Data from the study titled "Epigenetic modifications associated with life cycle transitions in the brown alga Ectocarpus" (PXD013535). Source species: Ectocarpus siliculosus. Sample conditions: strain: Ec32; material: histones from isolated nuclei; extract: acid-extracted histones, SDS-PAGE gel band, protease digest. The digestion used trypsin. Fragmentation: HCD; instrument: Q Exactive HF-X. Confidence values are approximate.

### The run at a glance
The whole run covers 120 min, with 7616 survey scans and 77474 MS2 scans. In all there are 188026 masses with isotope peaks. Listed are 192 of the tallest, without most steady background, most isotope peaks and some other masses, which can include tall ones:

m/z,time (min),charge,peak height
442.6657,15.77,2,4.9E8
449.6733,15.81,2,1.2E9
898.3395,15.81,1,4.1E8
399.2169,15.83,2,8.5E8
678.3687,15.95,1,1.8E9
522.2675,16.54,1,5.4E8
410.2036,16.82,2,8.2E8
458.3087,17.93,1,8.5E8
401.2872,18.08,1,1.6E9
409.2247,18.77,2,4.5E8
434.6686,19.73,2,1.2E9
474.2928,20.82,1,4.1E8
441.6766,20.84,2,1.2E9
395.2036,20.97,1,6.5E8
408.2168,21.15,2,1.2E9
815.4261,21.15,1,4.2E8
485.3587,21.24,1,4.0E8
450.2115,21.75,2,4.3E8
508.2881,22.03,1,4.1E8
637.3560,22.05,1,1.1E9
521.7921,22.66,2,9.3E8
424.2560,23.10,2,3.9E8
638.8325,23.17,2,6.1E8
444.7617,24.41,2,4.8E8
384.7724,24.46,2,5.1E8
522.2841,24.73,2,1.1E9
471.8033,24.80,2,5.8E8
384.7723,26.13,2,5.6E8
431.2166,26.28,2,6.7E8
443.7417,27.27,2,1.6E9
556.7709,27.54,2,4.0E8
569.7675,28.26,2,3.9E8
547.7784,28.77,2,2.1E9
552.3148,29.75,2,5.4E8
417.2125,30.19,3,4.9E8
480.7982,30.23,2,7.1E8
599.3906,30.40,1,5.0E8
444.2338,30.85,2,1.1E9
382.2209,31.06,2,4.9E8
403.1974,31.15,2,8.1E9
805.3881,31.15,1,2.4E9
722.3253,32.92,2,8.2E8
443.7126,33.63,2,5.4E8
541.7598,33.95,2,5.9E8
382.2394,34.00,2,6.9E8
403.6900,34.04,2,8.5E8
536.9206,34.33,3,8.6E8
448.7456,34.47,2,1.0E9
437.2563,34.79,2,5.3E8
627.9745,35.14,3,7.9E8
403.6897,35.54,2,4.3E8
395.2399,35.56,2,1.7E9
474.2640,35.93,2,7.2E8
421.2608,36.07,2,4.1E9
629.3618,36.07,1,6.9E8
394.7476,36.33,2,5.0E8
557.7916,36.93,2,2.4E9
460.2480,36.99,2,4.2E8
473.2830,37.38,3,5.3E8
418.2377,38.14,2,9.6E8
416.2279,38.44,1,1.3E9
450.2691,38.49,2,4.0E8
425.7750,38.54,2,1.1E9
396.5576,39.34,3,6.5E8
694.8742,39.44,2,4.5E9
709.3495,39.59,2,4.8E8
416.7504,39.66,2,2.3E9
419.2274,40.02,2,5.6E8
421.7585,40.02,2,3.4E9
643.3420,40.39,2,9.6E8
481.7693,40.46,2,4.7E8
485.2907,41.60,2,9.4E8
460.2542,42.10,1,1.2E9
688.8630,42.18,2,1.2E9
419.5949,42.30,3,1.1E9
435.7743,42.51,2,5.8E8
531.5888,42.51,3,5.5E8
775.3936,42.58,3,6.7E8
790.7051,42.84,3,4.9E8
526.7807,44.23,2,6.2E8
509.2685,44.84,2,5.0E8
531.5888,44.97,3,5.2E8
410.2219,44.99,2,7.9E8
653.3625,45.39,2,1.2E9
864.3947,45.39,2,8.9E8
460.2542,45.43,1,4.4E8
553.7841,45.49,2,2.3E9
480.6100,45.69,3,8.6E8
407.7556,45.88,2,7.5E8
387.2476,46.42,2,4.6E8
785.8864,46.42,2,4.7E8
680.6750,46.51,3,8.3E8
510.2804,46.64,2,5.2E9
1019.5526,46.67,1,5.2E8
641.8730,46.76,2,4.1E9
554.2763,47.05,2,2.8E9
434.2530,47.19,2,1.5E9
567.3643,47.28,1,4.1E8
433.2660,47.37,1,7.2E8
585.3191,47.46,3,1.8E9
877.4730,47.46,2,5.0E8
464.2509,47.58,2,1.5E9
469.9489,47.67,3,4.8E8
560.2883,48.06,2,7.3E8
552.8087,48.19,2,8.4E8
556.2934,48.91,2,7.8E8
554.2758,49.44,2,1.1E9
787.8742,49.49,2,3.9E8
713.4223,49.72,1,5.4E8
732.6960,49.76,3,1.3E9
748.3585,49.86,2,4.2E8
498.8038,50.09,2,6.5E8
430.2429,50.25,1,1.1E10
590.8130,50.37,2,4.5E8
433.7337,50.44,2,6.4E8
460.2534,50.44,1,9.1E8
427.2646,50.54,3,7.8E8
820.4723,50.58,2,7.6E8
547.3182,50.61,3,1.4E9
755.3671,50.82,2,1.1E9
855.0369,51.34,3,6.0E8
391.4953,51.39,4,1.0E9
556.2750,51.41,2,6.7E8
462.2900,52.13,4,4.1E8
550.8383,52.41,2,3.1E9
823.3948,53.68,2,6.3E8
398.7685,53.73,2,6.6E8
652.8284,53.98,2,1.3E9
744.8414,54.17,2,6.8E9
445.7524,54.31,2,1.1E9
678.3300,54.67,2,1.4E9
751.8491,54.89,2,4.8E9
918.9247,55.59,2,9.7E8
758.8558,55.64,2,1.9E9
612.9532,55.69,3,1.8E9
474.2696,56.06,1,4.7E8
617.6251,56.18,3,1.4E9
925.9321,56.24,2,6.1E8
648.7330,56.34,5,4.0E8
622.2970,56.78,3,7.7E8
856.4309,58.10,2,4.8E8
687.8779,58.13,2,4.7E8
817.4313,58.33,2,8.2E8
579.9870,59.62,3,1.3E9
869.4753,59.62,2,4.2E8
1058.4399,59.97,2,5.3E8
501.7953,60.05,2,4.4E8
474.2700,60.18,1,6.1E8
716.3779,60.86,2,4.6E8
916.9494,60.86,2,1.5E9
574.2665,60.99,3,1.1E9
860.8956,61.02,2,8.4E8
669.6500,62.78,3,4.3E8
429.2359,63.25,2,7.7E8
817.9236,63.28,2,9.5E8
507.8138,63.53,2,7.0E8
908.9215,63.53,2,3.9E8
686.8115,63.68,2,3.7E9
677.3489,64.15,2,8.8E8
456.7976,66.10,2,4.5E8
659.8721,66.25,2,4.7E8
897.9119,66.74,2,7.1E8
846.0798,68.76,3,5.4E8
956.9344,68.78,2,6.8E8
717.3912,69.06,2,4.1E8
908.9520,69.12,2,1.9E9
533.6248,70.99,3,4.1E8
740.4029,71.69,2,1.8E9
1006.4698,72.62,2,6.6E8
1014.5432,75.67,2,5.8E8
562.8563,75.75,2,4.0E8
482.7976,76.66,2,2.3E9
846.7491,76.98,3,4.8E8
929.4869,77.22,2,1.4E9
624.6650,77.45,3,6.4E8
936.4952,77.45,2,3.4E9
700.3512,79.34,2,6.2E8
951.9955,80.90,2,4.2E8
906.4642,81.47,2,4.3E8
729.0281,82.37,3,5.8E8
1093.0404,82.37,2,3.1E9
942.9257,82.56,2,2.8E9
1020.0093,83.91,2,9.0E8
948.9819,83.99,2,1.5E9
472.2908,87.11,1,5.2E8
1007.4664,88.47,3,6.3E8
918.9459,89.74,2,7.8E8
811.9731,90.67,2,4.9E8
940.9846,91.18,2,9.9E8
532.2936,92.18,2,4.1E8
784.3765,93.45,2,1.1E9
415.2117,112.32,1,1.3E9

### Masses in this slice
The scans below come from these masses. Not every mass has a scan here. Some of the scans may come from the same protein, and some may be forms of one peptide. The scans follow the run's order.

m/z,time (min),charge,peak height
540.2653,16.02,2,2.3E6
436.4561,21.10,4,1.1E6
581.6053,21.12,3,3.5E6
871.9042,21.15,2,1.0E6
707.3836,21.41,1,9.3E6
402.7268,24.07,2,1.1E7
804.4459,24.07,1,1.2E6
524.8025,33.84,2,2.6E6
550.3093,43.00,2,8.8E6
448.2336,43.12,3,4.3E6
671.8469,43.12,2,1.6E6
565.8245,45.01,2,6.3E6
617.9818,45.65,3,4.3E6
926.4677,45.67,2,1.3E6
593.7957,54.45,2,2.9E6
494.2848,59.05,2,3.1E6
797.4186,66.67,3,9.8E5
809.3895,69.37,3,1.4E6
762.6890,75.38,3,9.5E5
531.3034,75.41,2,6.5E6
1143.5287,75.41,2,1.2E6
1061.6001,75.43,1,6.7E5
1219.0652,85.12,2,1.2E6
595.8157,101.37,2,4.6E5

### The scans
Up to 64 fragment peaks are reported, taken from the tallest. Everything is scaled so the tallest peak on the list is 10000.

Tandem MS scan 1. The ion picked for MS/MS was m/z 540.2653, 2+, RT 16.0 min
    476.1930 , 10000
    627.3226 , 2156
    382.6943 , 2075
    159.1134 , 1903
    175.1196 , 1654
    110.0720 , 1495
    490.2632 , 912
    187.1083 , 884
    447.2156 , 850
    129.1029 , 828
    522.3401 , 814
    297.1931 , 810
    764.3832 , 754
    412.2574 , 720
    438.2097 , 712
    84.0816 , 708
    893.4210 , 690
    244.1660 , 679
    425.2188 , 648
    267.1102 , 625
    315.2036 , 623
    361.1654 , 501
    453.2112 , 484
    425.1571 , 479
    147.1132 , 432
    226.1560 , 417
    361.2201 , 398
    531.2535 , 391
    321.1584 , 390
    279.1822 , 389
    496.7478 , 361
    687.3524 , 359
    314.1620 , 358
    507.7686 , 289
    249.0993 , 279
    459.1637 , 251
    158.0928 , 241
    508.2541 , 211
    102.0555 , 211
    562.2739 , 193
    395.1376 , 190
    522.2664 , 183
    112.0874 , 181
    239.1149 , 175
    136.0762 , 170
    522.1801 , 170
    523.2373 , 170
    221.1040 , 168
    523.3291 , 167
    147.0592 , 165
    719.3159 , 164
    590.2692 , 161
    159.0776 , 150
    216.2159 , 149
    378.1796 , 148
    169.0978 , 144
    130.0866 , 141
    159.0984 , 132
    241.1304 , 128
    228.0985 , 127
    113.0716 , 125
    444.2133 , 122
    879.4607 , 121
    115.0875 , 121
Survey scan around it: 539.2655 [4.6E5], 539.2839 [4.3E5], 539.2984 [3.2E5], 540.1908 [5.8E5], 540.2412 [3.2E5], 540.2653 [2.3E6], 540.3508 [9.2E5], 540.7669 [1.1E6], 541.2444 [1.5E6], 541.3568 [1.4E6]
Peak assignments:
mz,ion
175.1196,y_1 +R
361.2201,y_3 +SV
490.2632,y_4 +E
627.3226,y_5 +H
314.1620,y_5++
764.3832,y_6 +H
382.6943,y_6++
893.4210,y_7 +E
447.2156,y_7++
496.7478,y_8++ +V
187.1083,b_2 +SV
453.2112,b_4 +EH
590.2692,b_5 +H
719.3159,b_6 +E
158.0928,y_1-NH3
438.2097,y_7-H2O++
169.0978,b_2-H2O
159.1134,a_2
562.2739,a_5
239.1149,EH-CO internal
249.0993,EH-H2O internal
267.1102,EH internal
102.0555,immonium E
110.0720,immonium H
112.0874,immonium R-NH3
Candidate: SVEHHESVR
Estimated probability: 99%
Alternative assignments: none
From: K Homology domain-containing protein (Esi_0037_0044, D8LLL1)

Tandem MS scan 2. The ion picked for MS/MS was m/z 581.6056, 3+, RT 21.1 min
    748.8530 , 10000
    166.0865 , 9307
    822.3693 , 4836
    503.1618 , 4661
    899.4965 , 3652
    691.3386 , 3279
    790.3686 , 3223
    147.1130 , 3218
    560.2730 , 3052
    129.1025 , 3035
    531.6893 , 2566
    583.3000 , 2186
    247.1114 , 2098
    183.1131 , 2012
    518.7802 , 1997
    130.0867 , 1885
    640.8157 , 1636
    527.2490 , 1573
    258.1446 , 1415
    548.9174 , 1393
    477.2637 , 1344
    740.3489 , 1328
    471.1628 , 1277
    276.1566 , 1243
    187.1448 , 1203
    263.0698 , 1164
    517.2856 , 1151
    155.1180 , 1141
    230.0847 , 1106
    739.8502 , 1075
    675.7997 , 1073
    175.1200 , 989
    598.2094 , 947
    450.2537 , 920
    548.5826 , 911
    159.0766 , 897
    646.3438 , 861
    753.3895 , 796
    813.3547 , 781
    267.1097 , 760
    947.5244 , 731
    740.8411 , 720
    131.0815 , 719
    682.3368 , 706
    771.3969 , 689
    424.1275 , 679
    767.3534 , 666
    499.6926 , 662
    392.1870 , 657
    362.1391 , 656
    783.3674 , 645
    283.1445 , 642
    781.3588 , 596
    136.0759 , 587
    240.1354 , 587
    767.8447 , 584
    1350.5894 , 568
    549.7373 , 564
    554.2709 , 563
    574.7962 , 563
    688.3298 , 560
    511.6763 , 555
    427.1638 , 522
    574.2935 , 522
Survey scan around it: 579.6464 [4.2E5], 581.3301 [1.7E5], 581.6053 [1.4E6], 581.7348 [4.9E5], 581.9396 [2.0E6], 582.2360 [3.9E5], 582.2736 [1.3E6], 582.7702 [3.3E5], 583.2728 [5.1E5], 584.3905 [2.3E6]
Peak assignments:
mz,ion
147.1130,y_1 +K
276.1566,y_2 +E
646.3438,y_6
899.4965,y_8 +PR
450.2537,y_8++
518.7802,y_9++ +H
583.3000,y_10++ +E
640.8157,y_11++ +D
691.3386,y_12++ +T
748.8530,y_13++ +D
822.3693,y_14++ +M(+15.99)
548.5826,y_14+++
247.1114,b_2 +VM(+15.99)
362.1391,b_3 +D
129.1025,y_1-H2O
130.0867,y_1-NH3
258.1446,y_2-H2O
574.2935,y_10-H2O++
682.3368,y_12-H2O++
739.8502,y_13-H2O++
790.3686,y_14-CH4SO++
183.1131,b_2-CH4SO
1350.5894,b_12-H2O
560.2730,precursor-CH4SO+++
263.0698,M(+15.99)D internal
267.1097,EH internal
548.9174,y_14+++ iso1
574.7962,y_10-H2O++ iso1
740.3489,y_13-H2O++ iso1
Candidate: VM(+15.99)DTDEHPRPSSVEK
Estimated probability: 99%
Alternative assignments: none
From: Acetyl-CoA acetyltransferase, putative mitochondrial presursor (ACAT2, D8LH80)

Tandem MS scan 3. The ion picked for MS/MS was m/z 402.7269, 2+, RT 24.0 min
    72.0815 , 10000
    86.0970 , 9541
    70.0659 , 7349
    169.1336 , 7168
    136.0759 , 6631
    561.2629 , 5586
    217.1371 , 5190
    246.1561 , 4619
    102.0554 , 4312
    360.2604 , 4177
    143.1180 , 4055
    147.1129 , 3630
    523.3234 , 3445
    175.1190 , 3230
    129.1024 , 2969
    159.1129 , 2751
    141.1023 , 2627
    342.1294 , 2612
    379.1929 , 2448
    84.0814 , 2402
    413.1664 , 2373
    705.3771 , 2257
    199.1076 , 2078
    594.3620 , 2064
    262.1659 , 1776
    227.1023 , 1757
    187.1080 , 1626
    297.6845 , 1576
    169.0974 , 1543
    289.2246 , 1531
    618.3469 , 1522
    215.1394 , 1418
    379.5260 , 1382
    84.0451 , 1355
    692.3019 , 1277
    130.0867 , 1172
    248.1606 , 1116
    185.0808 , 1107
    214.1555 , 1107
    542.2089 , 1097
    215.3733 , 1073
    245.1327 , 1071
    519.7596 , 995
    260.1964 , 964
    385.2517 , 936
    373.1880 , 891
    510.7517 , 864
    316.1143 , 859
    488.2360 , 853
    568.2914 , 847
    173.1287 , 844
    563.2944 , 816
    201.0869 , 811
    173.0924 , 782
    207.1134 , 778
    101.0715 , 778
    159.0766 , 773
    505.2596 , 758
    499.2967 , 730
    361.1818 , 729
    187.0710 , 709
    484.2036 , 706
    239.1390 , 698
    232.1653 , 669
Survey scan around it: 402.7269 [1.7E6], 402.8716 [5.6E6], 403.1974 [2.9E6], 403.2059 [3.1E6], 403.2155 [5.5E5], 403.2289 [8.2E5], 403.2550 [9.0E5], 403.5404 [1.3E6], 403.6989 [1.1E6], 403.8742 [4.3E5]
Peak assignments:
mz,ion
147.1129,y_1 +K
248.1606,y_2 +T
505.2596,y_4 +QE
618.3469,y_5 +L
705.3771,y_6 +S
187.1080,b_2 +VS
129.1024,y_1-H2O
130.0867,y_1-NH3
488.2360,y_4-NH3
169.0974,b_2-H2O
159.1129,a_2
72.0815,immonium V
84.0451,immonium E-H2O
84.0814,immonium K-NH3
86.0970,immonium L/I
101.0715,immonium Q
102.0554,immonium E
Candidate: VSLQETK
Estimated probability: 99%
Alternative assignments: none
From: K Homology domain-containing protein (Esi_0037_0044, D8LLL1)

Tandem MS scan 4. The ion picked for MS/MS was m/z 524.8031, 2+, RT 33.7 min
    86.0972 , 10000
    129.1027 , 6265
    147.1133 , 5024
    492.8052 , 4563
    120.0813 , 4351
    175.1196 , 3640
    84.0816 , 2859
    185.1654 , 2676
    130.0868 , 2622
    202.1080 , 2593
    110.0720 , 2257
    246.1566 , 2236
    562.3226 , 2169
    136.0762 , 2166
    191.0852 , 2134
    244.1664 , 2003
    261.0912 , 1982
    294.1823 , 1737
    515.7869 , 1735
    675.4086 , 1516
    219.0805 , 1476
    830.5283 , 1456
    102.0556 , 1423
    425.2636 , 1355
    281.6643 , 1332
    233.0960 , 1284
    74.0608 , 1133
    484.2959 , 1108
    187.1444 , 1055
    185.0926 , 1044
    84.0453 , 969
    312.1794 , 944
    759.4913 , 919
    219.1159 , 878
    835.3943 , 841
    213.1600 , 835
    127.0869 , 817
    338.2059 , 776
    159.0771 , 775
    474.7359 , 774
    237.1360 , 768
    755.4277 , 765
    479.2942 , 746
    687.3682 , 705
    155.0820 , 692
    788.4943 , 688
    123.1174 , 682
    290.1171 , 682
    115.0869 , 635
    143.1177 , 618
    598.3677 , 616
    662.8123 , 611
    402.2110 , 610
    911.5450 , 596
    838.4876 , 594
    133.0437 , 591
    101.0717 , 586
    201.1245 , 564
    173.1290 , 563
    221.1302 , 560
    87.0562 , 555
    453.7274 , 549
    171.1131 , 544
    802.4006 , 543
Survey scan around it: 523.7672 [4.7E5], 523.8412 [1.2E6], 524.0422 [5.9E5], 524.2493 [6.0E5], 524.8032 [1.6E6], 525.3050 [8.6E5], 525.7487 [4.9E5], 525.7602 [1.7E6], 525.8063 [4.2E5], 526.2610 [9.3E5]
Peak assignments:
mz,ion
147.1133,y_1 +K
294.1823,y_2 +F
759.4913,y_6
830.5283,y_7 +A
219.0805,b_2 +M(+15.99)A
290.1171,b_3 +A
755.4277,b_7
129.1027,y_1-H2O
130.0868,y_1-NH3
155.0820,b_2-CH4SO
191.0852,a_2
492.8052,precursor-CH4SO++
84.0816,immonium K-NH3
86.0972,immonium L/I
120.0813,immonium F
Candidate: M(+15.99)AALRPVFK
Estimated probability: 99%
Alternative assignments: none
From: Acetyl-CoA acetyltransferase, putative mitochondrial presursor (ACAT2, D8LH80)

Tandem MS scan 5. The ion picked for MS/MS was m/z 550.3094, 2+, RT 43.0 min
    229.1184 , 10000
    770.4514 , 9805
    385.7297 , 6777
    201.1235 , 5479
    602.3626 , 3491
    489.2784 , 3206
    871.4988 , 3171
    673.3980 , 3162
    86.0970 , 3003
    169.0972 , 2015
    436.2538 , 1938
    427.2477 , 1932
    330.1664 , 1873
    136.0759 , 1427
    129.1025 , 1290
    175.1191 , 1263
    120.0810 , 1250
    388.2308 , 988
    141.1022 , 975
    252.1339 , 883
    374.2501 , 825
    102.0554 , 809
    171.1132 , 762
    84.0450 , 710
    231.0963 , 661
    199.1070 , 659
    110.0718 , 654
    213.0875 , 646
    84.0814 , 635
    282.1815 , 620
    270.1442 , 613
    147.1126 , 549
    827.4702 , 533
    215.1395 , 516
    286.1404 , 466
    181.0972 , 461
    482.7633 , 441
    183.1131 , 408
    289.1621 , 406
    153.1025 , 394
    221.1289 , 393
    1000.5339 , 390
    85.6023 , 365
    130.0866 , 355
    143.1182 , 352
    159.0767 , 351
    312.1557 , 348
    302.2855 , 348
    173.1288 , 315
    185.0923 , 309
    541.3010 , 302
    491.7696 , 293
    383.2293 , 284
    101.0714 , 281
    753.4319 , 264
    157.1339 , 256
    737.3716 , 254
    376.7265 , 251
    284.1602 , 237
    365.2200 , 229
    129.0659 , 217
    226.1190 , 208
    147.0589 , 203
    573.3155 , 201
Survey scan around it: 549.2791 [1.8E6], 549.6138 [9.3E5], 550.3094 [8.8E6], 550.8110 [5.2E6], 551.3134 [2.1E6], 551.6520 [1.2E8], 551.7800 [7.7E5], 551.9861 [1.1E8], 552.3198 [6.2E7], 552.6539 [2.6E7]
Peak assignments:
mz,ion
175.1191,y_1 +R
289.1621,y_2 +N
388.2308,y_3 +V
489.2784,y_4 +T
602.3626,y_5 +L
673.3980,y_6 +A
770.4514,y_7 +P
385.7297,y_7++
871.4988,y_8 +T
436.2538,y_8++
1000.5339,y_9 +E
229.1184,b_2 +VE
330.1664,b_3 +T
753.4319,y_7-NH3
376.7265,y_7-H2O++
427.2477,y_8-H2O++
491.7696,y_9-H2O++
312.1557,b_3-H2O
201.1235,a_2
541.3010,precursor-H2O++
141.1022,PA-CO internal
169.0972,PA internal
171.1132,TP-CO internal
181.0972,TP-H2O internal
199.1070,TP internal
213.0875,ET-H2O internal
215.1395,LT internal
231.0963,ET internal
252.1339,TPA-H2O internal
270.1442,TPA internal
282.1815,PAL internal
383.2293,TPAL internal
84.0450,immonium E-H2O
86.0970,immonium L/I
102.0554,immonium E
Candidate: VETPALTVNR
Estimated probability: 99%
Alternative assignments: none
From: Acetyl-CoA acetyltransferase, putative mitochondrial presursor (ACAT2, D8LH80)

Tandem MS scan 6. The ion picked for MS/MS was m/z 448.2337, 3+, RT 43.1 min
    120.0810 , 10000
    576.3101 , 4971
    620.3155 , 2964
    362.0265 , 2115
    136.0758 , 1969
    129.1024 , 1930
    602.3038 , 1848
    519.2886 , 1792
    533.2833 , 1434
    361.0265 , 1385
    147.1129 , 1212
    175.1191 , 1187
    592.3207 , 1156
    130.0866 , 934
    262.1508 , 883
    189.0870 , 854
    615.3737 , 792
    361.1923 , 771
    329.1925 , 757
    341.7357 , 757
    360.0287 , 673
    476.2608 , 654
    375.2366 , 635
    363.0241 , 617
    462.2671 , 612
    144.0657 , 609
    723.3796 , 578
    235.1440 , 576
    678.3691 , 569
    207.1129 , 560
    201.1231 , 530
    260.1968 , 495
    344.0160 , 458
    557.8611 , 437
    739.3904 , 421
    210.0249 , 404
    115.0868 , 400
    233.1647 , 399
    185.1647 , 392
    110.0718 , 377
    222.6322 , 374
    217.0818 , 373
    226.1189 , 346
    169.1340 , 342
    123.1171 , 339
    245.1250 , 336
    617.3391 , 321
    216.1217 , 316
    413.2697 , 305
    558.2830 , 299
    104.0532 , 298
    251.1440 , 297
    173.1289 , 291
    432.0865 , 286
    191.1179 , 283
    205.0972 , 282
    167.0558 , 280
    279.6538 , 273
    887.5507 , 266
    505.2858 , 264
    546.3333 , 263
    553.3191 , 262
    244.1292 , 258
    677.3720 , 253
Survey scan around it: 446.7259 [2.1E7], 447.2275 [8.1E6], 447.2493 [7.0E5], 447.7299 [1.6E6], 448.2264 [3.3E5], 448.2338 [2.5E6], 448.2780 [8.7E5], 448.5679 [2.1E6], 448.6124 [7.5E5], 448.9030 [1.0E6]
Peak assignments:
mz,ion
175.1191,y_1 +R
262.1508,y_2 +S
375.2366,y_3 +L
462.2671,y_4 +S
519.2886,y_5 +G
576.3101,y_6 +G
723.3796,y_7 +F
329.1925,b_3 +RTA
476.2608,b_4 +F
533.2833,b_5 +G
620.3155,b_6 +S
245.1250,y_2-NH3
222.6322,y_4-H2O++
251.1440,y_5-H2O++
279.6538,y_6-H2O++
602.3038,b_6-H2O
505.2858,a_5
592.3207,a_6
173.1289,SL-CO internal
201.1231,SL internal
205.0972,FG internal
120.0810,immonium F
Candidate: RTAFGSFGGSLSR
Estimated probability: 99%
Alternative assignments: none
From: Acetyl-CoA acetyltransferase, putative mitochondrial presursor (ACAT2, D8LH80)

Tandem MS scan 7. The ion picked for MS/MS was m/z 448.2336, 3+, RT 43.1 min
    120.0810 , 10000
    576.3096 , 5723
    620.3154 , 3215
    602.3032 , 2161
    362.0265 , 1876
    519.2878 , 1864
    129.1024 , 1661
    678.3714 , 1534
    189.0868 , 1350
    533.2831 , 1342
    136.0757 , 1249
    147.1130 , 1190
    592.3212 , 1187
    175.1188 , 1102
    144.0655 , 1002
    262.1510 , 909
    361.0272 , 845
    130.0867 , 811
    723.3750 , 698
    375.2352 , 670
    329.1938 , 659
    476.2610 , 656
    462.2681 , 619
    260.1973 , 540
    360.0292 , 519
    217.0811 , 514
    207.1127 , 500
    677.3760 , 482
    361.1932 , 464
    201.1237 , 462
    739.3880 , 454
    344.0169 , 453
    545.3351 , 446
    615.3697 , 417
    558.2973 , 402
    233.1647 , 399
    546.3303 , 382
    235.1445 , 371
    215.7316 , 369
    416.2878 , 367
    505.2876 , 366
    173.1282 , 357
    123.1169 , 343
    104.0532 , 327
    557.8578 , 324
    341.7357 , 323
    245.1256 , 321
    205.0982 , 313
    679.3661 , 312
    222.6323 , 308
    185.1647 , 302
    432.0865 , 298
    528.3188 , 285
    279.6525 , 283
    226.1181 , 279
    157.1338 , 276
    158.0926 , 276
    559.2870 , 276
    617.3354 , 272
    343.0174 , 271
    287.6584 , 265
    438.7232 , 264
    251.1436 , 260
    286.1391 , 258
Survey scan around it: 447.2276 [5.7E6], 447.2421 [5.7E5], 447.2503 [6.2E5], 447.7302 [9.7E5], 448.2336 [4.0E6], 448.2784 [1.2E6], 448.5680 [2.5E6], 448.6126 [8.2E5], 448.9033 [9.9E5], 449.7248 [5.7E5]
Same precursor as scan 6 and at about the same time. Recurring here: that scan's b_6, y_1, y_2, y_3, y_4, y_5, y_6 and y_7.
Peak assignments:
mz,ion
175.1188,y_1 +R
262.1510,y_2 +S
375.2352,y_3 +L
462.2681,y_4 +S
519.2878,y_5 +G
576.3096,y_6 +G
723.3750,y_7 +F
329.1938,b_3 +RTA
476.2610,b_4 +F
533.2831,b_5 +G
620.3154,b_6 +S
158.0926,y_1-NH3
245.1256,y_2-NH3
222.6323,y_4-H2O++
251.1436,y_5-H2O++
558.2973,y_6-H2O
559.2870,y_6-NH3
279.6525,y_6-H2O++
602.3032,b_6-H2O
505.2876,a_5
592.3212,a_6
173.1282,SL-CO internal
201.1237,SL internal
205.0982,FG internal
120.0810,immonium F
Candidate: RTAFGSFGGSLSR
Estimated probability: 99%
Alternative assignments: none
From: Acetyl-CoA acetyltransferase, putative mitochondrial presursor (ACAT2, D8LH80)

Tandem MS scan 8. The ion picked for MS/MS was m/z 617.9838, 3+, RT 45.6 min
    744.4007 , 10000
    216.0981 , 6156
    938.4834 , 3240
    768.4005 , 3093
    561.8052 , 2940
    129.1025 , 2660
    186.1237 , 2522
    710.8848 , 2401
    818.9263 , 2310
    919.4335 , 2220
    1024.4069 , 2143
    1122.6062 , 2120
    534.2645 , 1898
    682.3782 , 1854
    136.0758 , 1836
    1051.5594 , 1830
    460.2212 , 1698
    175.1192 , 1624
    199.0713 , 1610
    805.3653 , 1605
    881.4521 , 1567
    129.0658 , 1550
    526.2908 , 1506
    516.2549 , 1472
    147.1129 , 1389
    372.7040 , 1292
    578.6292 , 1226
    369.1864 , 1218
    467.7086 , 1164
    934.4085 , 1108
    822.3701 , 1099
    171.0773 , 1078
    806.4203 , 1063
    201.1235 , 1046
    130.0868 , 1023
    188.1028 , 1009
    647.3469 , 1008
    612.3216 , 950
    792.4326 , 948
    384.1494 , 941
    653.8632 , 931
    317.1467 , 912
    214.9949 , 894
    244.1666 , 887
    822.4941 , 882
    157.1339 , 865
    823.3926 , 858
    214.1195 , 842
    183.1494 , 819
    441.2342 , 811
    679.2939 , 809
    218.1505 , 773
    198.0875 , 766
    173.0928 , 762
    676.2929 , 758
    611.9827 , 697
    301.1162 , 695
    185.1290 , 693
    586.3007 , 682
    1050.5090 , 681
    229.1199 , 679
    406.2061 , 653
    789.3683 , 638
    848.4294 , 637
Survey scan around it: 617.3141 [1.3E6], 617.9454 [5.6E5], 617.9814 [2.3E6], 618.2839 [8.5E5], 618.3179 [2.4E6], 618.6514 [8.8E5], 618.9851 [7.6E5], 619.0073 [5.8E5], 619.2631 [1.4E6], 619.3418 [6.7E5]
Peak assignments:
mz,ion
175.1192,y_1 +R
406.2061,y_4 +SGS
534.2645,y_6 +GA
647.3469,y_7 +L
744.4007,y_8 +P
372.7040,y_8++
881.4521,y_9 +H
441.2342,y_9++
938.4834,y_10 +G
1051.5594,y_11 +L
526.2908,y_11++
1122.6062,y_12 +A
561.8052,y_12++
653.8632,y_14++ +AI
682.3782,y_15++ +G
710.8848,y_16++ +G
768.4005,y_17++ +N(+0.98)
818.9263,y_18++ +T
216.0981,b_2 +TN
317.1467,b_3 +T
460.2212,y_5-NH3
516.2549,y_6-H2O
198.0875,b_2-H2O
199.0713,b_2-NH3
188.1028,a_2
611.9827,precursor-H2O+++
129.0658,GA internal
157.1339,AI-CO internal
185.1290,AI internal
301.1162,N(+0.98)GGA internal
612.3216,precursor-H2O+++ iso1
Candidate: TNTN(+0.98)GGAIALGHPLGASGSR
Estimated probability: 99%
Alternative assignments: none
From: Acetyl-CoA acetyltransferase, putative mitochondrial presursor (ACAT2, D8LH80)

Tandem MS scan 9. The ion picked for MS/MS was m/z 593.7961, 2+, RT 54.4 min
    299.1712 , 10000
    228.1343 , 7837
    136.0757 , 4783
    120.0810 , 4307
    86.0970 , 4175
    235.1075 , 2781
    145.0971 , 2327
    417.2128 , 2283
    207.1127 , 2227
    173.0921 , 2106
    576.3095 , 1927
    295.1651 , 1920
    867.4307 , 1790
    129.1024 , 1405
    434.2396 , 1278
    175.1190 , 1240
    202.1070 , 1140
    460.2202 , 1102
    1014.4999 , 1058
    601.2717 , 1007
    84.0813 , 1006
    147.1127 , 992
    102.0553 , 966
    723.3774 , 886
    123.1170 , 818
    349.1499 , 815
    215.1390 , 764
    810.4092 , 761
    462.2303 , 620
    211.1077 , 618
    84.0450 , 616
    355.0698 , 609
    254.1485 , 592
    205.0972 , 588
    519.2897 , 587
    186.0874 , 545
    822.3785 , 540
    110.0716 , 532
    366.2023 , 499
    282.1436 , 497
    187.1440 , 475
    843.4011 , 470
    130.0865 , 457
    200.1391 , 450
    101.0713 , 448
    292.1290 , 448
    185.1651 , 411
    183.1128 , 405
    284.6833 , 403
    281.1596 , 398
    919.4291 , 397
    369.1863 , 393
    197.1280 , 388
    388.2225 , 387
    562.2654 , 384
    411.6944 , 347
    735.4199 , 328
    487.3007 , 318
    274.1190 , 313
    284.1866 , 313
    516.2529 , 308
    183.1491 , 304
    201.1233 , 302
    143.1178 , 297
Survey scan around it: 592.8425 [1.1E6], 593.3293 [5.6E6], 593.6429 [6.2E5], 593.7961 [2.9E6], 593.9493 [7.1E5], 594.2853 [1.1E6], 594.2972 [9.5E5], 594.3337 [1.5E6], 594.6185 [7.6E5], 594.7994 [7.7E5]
Against scan 7, the neutral mass is about 156.10 Da lighter. Recurring here: that scan's y_1, y_5, y_6 and y_7. Moved by the same mass: scan 7's b_3 to 173.0921 (b_2 here).
Peak assignments:
mz,ion
175.1190,y_1 +R
519.2897,y_5
576.3095,y_6 +G
723.3774,y_7 +F
810.4092,y_8 +S
867.4307,y_9 +G
1014.4999,y_10 +F
173.0921,b_2 +TA
145.0971,a_2
274.1190,FGS-H2O internal
292.1290,FGS internal
349.1499,GSFG internal
86.0970,immonium L/I
120.0810,immonium F
Candidate: TAFGSFGGSLSR
Estimated probability: 99%
Alternative assignments: none
From: Acetyl-CoA acetyltransferase, putative mitochondrial presursor (ACAT2, D8LH80)

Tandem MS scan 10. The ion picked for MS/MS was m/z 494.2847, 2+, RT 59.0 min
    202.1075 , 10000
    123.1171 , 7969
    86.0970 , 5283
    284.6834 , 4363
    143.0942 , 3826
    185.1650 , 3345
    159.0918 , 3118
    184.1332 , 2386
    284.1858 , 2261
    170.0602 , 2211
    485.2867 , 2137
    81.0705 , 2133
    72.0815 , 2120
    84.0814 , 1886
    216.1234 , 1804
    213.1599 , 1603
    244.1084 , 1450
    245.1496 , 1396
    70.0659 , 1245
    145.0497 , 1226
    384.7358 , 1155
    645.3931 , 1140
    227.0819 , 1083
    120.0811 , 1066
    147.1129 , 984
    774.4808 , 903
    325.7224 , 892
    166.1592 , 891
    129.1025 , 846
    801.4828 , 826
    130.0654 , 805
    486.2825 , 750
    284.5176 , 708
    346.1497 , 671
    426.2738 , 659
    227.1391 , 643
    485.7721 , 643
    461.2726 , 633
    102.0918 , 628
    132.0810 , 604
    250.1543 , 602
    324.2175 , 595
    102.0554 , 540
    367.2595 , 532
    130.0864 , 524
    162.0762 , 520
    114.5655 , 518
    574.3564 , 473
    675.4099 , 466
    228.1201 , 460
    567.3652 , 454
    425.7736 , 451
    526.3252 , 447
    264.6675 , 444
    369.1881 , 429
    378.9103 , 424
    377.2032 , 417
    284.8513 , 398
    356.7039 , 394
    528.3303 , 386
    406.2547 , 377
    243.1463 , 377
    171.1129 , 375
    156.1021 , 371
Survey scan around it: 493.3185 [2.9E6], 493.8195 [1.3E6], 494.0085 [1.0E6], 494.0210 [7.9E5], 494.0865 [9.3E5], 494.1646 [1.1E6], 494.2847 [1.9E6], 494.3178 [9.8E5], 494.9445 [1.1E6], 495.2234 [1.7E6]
Peak assignments:
mz,ion
147.1129,y_1 +K
461.2726,y_5
574.3564,y_6 +L
645.3931,y_7 +A
801.4828,y_9 +GV
244.1084,b_2 +WG
129.1025,y_1-H2O
130.0864,y_1-NH3
485.7721,precursor-NH3++
72.0815,immonium V
84.0814,immonium K-NH3
86.0970,immonium L/I
159.0918,immonium W
Candidate: WGVALGSGLK
Estimated probability: 99%
Alternative assignments: none
From: Acetyl-CoA acetyltransferase, putative mitochondrial presursor (ACAT2, D8LH80)

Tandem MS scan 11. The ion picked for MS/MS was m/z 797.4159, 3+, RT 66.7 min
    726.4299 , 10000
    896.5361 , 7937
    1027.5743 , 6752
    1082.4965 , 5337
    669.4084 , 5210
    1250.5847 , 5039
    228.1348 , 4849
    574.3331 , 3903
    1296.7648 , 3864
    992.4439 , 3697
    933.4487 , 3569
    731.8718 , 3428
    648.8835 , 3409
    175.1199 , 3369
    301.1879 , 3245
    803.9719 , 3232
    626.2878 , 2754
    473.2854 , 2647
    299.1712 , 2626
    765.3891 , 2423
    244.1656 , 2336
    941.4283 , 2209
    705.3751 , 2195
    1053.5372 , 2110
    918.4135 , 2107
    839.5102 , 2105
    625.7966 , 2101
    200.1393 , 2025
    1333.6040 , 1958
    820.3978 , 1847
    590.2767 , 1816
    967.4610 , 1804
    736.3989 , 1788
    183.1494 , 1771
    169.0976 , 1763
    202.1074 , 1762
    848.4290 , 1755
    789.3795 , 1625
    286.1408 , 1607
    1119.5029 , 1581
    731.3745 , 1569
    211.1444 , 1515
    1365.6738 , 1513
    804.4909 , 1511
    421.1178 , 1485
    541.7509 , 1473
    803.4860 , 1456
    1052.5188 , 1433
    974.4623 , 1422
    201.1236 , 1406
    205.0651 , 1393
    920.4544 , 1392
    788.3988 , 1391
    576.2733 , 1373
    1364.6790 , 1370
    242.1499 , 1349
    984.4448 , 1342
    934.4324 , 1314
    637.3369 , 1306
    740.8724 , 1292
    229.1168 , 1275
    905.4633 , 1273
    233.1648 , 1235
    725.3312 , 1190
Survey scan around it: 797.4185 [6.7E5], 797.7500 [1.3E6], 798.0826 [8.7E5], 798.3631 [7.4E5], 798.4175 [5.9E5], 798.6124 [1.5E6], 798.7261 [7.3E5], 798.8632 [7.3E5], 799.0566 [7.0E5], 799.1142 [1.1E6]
Peak assignments:
mz,ion
175.1199,y_1 +R
473.2854,y_4 +NAI
669.4084,y_6 +PV
726.4299,y_7 +G
839.5102,y_8 +I
896.5361,y_9 +G
1027.5743,y_10 +M
731.3745,y_21+++
637.3369,b_6
736.3989,b_7 +V
967.4610,b_9 +GC(+71.04)
1082.4965,b_10 +D
541.7509,b_10++
590.2767,b_11++ +P
1250.5847,b_12 +A
625.7966,b_12++
1052.5188,y_20-NH3++
169.0976,PA internal
201.1236,EV-CO internal
228.1348,GIG internal
229.1168,EV internal
286.1408,EVG internal
299.1712,NAI internal
Candidate: VVATHEVGC(+71.04)DPAIMGIGPVNAIR
Estimated probability: 75%
Alternative assignments: none
From: Acetyl-CoA acetyltransferase, putative mitochondrial presursor (ACAT2, D8LH80), if the peptide is right

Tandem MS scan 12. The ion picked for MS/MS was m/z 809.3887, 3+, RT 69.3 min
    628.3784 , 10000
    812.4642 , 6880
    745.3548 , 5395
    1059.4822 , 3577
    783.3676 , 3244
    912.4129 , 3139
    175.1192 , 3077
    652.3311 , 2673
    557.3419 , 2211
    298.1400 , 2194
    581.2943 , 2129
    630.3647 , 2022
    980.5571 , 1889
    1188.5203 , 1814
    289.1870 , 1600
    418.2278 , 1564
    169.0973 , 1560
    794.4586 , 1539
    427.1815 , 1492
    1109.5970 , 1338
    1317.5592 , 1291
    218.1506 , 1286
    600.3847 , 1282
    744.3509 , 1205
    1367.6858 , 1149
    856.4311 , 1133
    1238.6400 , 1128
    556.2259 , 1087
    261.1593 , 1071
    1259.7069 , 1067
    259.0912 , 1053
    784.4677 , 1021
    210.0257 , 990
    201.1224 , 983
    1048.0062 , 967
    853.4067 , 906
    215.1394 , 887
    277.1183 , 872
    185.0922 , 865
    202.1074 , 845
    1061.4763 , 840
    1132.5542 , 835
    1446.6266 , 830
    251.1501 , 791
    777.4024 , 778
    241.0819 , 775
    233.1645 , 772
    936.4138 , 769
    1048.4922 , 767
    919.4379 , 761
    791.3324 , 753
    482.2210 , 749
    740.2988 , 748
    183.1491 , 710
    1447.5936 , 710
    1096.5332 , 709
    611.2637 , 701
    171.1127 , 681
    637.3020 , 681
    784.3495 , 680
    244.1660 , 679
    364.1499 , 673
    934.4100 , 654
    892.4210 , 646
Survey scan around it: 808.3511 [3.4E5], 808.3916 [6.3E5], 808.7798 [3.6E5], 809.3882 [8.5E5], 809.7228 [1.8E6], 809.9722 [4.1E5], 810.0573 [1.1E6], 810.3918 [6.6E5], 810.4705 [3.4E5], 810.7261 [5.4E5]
Peak assignments:
mz,ion
218.1506,y_2 +AK
289.1870,y_3 +A
418.2278,y_4 +E
581.2943,y_5 +Y
652.3311,y_6 +A
783.3676,y_7 +M
912.4129,y_8 +E
1059.4822,y_9 +F
1188.5203,y_10 +E
1317.5592,y_11 +E
1446.6266,y_12 +E
557.3419,b_5
628.3784,b_6 +A
812.4642,b_8 +PS
980.5571,b_10 +PA
1109.5970,b_11 +E
1238.6400,b_12 +E
1367.6858,b_13 +E
201.1224,y_2-NH3
794.4586,b_8-H2O
600.3847,a_6
784.4677,a_8
169.0973,AP internal
185.0922,PS internal
241.0819,EE-H2O internal
259.0912,EE internal
277.1183,EF internal
298.1400,PAE internal
364.1499,AYE internal
427.1815,PAEE internal
556.2259,PAEEE internal
611.2637,PSPAEE internal
Candidate: RVTSLAPSPAEEEFEMAYEAAK
Estimated probability: 99%
Alternative assignments: none
From: K Homology domain-containing protein (Esi_0037_0044, D8LLL1)

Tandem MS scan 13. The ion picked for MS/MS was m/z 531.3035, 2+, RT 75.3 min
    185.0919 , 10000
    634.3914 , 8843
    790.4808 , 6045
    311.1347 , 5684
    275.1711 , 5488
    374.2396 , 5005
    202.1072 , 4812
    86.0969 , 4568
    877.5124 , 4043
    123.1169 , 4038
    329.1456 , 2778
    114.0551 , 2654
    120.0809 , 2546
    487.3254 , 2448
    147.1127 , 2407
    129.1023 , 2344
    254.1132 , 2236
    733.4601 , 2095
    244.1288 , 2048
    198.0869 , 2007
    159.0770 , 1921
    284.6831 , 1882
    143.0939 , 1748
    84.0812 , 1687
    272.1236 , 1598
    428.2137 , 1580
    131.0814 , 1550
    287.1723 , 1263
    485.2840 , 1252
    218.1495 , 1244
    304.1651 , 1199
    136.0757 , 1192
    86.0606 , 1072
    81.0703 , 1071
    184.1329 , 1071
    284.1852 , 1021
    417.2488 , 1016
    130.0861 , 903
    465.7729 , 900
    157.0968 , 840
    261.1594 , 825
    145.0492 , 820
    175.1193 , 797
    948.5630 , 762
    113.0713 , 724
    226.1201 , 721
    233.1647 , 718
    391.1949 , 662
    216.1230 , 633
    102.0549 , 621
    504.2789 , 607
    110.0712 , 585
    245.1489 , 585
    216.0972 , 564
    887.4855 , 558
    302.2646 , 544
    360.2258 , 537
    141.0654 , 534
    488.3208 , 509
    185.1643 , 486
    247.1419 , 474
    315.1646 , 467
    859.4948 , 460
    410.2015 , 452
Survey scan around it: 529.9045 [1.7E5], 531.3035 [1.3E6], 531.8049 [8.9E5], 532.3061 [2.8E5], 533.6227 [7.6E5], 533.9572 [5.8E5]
Peak assignments:
mz,ion
147.1127,y_1 +K
218.1495,y_2 +A
275.1711,y_3 +G
374.2396,y_4 +V
487.3254,y_5 +I
634.3914,y_6 +F
733.4601,y_7 +V
790.4808,y_8 +G
877.5124,y_9 +S
114.0551,b_1 +(+42.01)-A
185.0919,b_2 +A
272.1236,b_3 +S
329.1456,b_4 +G
428.2137,b_5 +V
129.1023,y_1-H2O
130.0861,y_1-NH3
859.4948,y_9-H2O
465.7729,y_10-H2O++
254.1132,b_3-H2O
311.1347,b_4-H2O
410.2015,b_5-H2O
86.0606,a_1
157.0968,a_2
244.1288,a_3
131.0814,AS-CO internal
141.0654,AS-H2O internal
159.0770,AS internal
198.0869,ASG-H2O internal
216.0972,ASG internal
233.1647,FI-CO internal
247.1419,VF internal
261.1594,FI internal
304.1651,GVF internal
315.1646,ASGV internal
360.2258,VFI internal
391.1949,SGVF internal
417.2488,GVFI internal
84.0812,immonium K-NH3
86.0969,immonium L/I
120.0809,immonium F
Candidate: (+42.01)-AASGVFIVGAK
Estimated probability: 99%
Alternative assignments: none
From: Acetyl-CoA acetyltransferase, putative mitochondrial presursor (ACAT2, D8LH80)

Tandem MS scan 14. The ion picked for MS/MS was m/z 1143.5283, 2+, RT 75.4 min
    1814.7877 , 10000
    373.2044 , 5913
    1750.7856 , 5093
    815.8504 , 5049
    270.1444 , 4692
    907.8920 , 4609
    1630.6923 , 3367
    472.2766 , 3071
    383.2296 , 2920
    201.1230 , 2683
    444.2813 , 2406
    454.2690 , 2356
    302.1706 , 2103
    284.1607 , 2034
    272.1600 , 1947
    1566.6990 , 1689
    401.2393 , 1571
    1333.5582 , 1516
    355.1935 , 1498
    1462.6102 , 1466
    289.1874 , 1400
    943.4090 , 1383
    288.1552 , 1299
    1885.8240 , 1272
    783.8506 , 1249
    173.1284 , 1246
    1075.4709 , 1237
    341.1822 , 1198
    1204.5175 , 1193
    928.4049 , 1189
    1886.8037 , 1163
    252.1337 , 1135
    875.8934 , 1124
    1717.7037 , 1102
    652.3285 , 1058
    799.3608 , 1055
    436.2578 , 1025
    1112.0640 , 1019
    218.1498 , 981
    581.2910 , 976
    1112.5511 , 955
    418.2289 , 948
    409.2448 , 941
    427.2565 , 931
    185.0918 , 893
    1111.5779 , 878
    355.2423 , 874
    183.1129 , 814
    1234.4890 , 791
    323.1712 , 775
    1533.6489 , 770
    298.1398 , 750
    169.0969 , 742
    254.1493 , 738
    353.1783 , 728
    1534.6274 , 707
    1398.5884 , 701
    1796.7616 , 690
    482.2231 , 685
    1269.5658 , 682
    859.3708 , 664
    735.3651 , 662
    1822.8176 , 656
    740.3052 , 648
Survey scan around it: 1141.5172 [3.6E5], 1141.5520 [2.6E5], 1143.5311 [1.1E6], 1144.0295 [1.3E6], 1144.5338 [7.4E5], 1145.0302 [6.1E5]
Relative to scan 12, the neutral mass is about 140.10 Da lighter. Shared peaks include scan 12's y_2, y_3, y_4, y_5 and y_6.
Peak assignments:
mz,ion
218.1498,y_2 +AK
289.1874,y_3 +A
418.2289,y_4 +E
581.2910,y_5 +Y
652.3285,y_6 +A
799.3608,y_7 +M(+15.99)
928.4049,y_8 +E
1075.4709,y_9 +F
1204.5175,y_10 +E
1333.5582,y_11 +E
1462.6102,y_12 +E
1533.6489,y_13 +A
1630.6923,y_14 +P
815.8504,y_14++
859.3708,y_15++ +S
1814.7877,y_16 +P
907.8920,y_16++
1885.8240,y_17 +A
943.4090,y_17++
201.1230,b_2 +VT
288.1552,b_3 +S
401.2393,b_4 +L
472.2766,b_5 +A
272.1600,y_3-NH3
735.3651,y_7-CH4SO
1269.5658,y_11-CH4SO
1566.6990,y_14-CH4SO
783.8506,y_14-CH4SO++
1750.7856,y_16-CH4SO
1796.7616,y_16-H2O
875.8934,y_16-CH4SO++
183.1129,b_2-H2O
270.1444,b_3-H2O
383.2296,b_4-H2O
454.2690,b_5-H2O
173.1284,a_2
444.2813,a_5
169.0969,AP internal
185.0918,PS internal
284.1607,TSL-H2O internal
298.1398,PAE internal
302.1706,TSL internal
482.2231,PSPAE internal
Candidate: VTSLAPSPAEEEFEM(+15.99)AYEAAK
Estimated probability: 99%
Alternative assignments: none
From: K Homology domain-containing protein (Esi_0037_0044, D8LLL1)

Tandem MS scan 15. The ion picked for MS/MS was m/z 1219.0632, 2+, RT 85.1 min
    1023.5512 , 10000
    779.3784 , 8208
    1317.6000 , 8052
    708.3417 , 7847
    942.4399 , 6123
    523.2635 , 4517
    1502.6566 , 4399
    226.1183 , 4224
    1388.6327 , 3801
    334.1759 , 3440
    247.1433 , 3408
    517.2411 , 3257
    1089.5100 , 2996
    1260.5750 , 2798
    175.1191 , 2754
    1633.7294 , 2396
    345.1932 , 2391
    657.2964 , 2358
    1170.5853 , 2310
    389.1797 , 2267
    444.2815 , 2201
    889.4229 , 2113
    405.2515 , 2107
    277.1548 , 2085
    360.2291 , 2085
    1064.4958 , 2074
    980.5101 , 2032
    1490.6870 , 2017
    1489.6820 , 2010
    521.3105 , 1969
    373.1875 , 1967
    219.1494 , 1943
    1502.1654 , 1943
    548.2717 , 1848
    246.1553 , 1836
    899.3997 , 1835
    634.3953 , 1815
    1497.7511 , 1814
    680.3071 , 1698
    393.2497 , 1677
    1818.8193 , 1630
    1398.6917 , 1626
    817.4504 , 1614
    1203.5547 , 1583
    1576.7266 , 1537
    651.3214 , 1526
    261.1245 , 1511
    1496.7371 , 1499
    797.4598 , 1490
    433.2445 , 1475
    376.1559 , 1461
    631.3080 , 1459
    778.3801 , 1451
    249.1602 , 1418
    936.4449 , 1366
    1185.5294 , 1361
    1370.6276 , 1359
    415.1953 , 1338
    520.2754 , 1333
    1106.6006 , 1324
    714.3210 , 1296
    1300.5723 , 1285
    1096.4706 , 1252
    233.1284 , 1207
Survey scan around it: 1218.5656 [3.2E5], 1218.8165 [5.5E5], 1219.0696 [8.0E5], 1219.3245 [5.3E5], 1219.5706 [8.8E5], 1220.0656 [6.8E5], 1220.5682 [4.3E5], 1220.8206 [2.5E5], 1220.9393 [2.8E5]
Peak assignments: none
Candidate: unknown

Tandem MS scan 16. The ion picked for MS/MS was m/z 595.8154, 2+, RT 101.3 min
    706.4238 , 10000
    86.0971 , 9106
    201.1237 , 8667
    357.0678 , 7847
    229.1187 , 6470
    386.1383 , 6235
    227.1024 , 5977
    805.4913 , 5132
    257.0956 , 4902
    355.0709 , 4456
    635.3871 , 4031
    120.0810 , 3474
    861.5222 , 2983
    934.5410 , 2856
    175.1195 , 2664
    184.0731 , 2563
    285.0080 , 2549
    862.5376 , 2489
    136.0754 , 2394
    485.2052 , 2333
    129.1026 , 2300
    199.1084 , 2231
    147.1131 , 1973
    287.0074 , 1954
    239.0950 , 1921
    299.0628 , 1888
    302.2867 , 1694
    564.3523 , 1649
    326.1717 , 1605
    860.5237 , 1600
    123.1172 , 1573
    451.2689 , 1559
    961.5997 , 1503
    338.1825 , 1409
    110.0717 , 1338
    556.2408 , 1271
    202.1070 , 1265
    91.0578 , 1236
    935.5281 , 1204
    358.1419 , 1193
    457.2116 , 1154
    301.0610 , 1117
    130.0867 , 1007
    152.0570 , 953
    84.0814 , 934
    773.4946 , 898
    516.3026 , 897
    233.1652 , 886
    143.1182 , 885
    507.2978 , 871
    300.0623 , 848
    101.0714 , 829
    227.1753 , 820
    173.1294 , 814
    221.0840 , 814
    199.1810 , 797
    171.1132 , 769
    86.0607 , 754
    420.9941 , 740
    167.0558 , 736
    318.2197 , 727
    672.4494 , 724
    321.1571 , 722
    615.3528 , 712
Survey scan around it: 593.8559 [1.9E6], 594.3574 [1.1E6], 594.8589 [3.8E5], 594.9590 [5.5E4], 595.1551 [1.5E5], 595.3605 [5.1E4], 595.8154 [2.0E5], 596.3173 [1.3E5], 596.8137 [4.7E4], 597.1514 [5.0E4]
Peak assignments: none
Candidate: none found

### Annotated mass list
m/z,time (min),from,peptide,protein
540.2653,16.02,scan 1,SVEHHESVR,K Homology domain-containing protein (D8LLL1)
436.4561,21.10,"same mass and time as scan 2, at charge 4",VM(+15.99)DTDEHPRPSSVEK,ACAT2
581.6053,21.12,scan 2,VM(+15.99)DTDEHPRPSSVEK,ACAT2
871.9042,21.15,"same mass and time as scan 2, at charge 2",VM(+15.99)DTDEHPRPSSVEK,ACAT2
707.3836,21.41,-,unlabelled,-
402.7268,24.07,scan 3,VSLQETK,K Homology domain-containing protein (D8LLL1)
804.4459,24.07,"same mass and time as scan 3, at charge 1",VSLQETK,K Homology domain-containing protein (D8LLL1)
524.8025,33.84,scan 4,M(+15.99)AALRPVFK,ACAT2
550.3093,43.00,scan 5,VETPALTVNR,ACAT2
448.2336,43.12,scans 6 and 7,RTAFGSFGGSLSR,ACAT2
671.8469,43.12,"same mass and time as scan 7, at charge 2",RTAFGSFGGSLSR,ACAT2
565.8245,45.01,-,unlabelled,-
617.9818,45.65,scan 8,TNTN(+0.98)GGAIALGHPLGASGSR,ACAT2
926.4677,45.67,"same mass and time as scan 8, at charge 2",TNTN(+0.98)GGAIALGHPLGASGSR,ACAT2
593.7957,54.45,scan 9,TAFGSFGGSLSR,ACAT2
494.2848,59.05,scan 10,WGVALGSGLK,ACAT2
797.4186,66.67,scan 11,VVATHEVGC(+71.04)DPAIMGIGPVNAIR (uncertain),"ACAT2, if the peptide is right"
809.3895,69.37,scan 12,RVTSLAPSPAEEEFEMAYEAAK,K Homology domain-containing protein (D8LLL1)
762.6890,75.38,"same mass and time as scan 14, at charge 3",VTSLAPSPAEEEFEM(+15.99)AYEAAK,K Homology domain-containing protein (D8LLL1)
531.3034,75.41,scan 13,(+42.01)-AASGVFIVGAK,ACAT2
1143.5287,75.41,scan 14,VTSLAPSPAEEEFEM(+15.99)AYEAAK,K Homology domain-containing protein (D8LLL1)
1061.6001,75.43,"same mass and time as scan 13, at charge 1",(+42.01)-AASGVFIVGAK,ACAT2
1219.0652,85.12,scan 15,unlabelled,-
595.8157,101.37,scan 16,unlabelled,-

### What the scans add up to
- Scans 1, 3, 12 and 14: 4 peptides of K Homology domain-containing protein (Esi_0037_0044, D8LLL1). These scans cover residues 82-90, 130-136 and 171-192 of its 762 residues.
- Scans 2, 4, 5, 6, 7, 8, 9, 10 and 13: 8 peptides of Acetyl-CoA acetyltransferase, putative mitochondrial presursor (ACAT2, D8LH80). These scans cover residues 2-25, 80-89, 135-144, 217-240 and 341-360 of its 397 residues. Scan 11 may belong here too.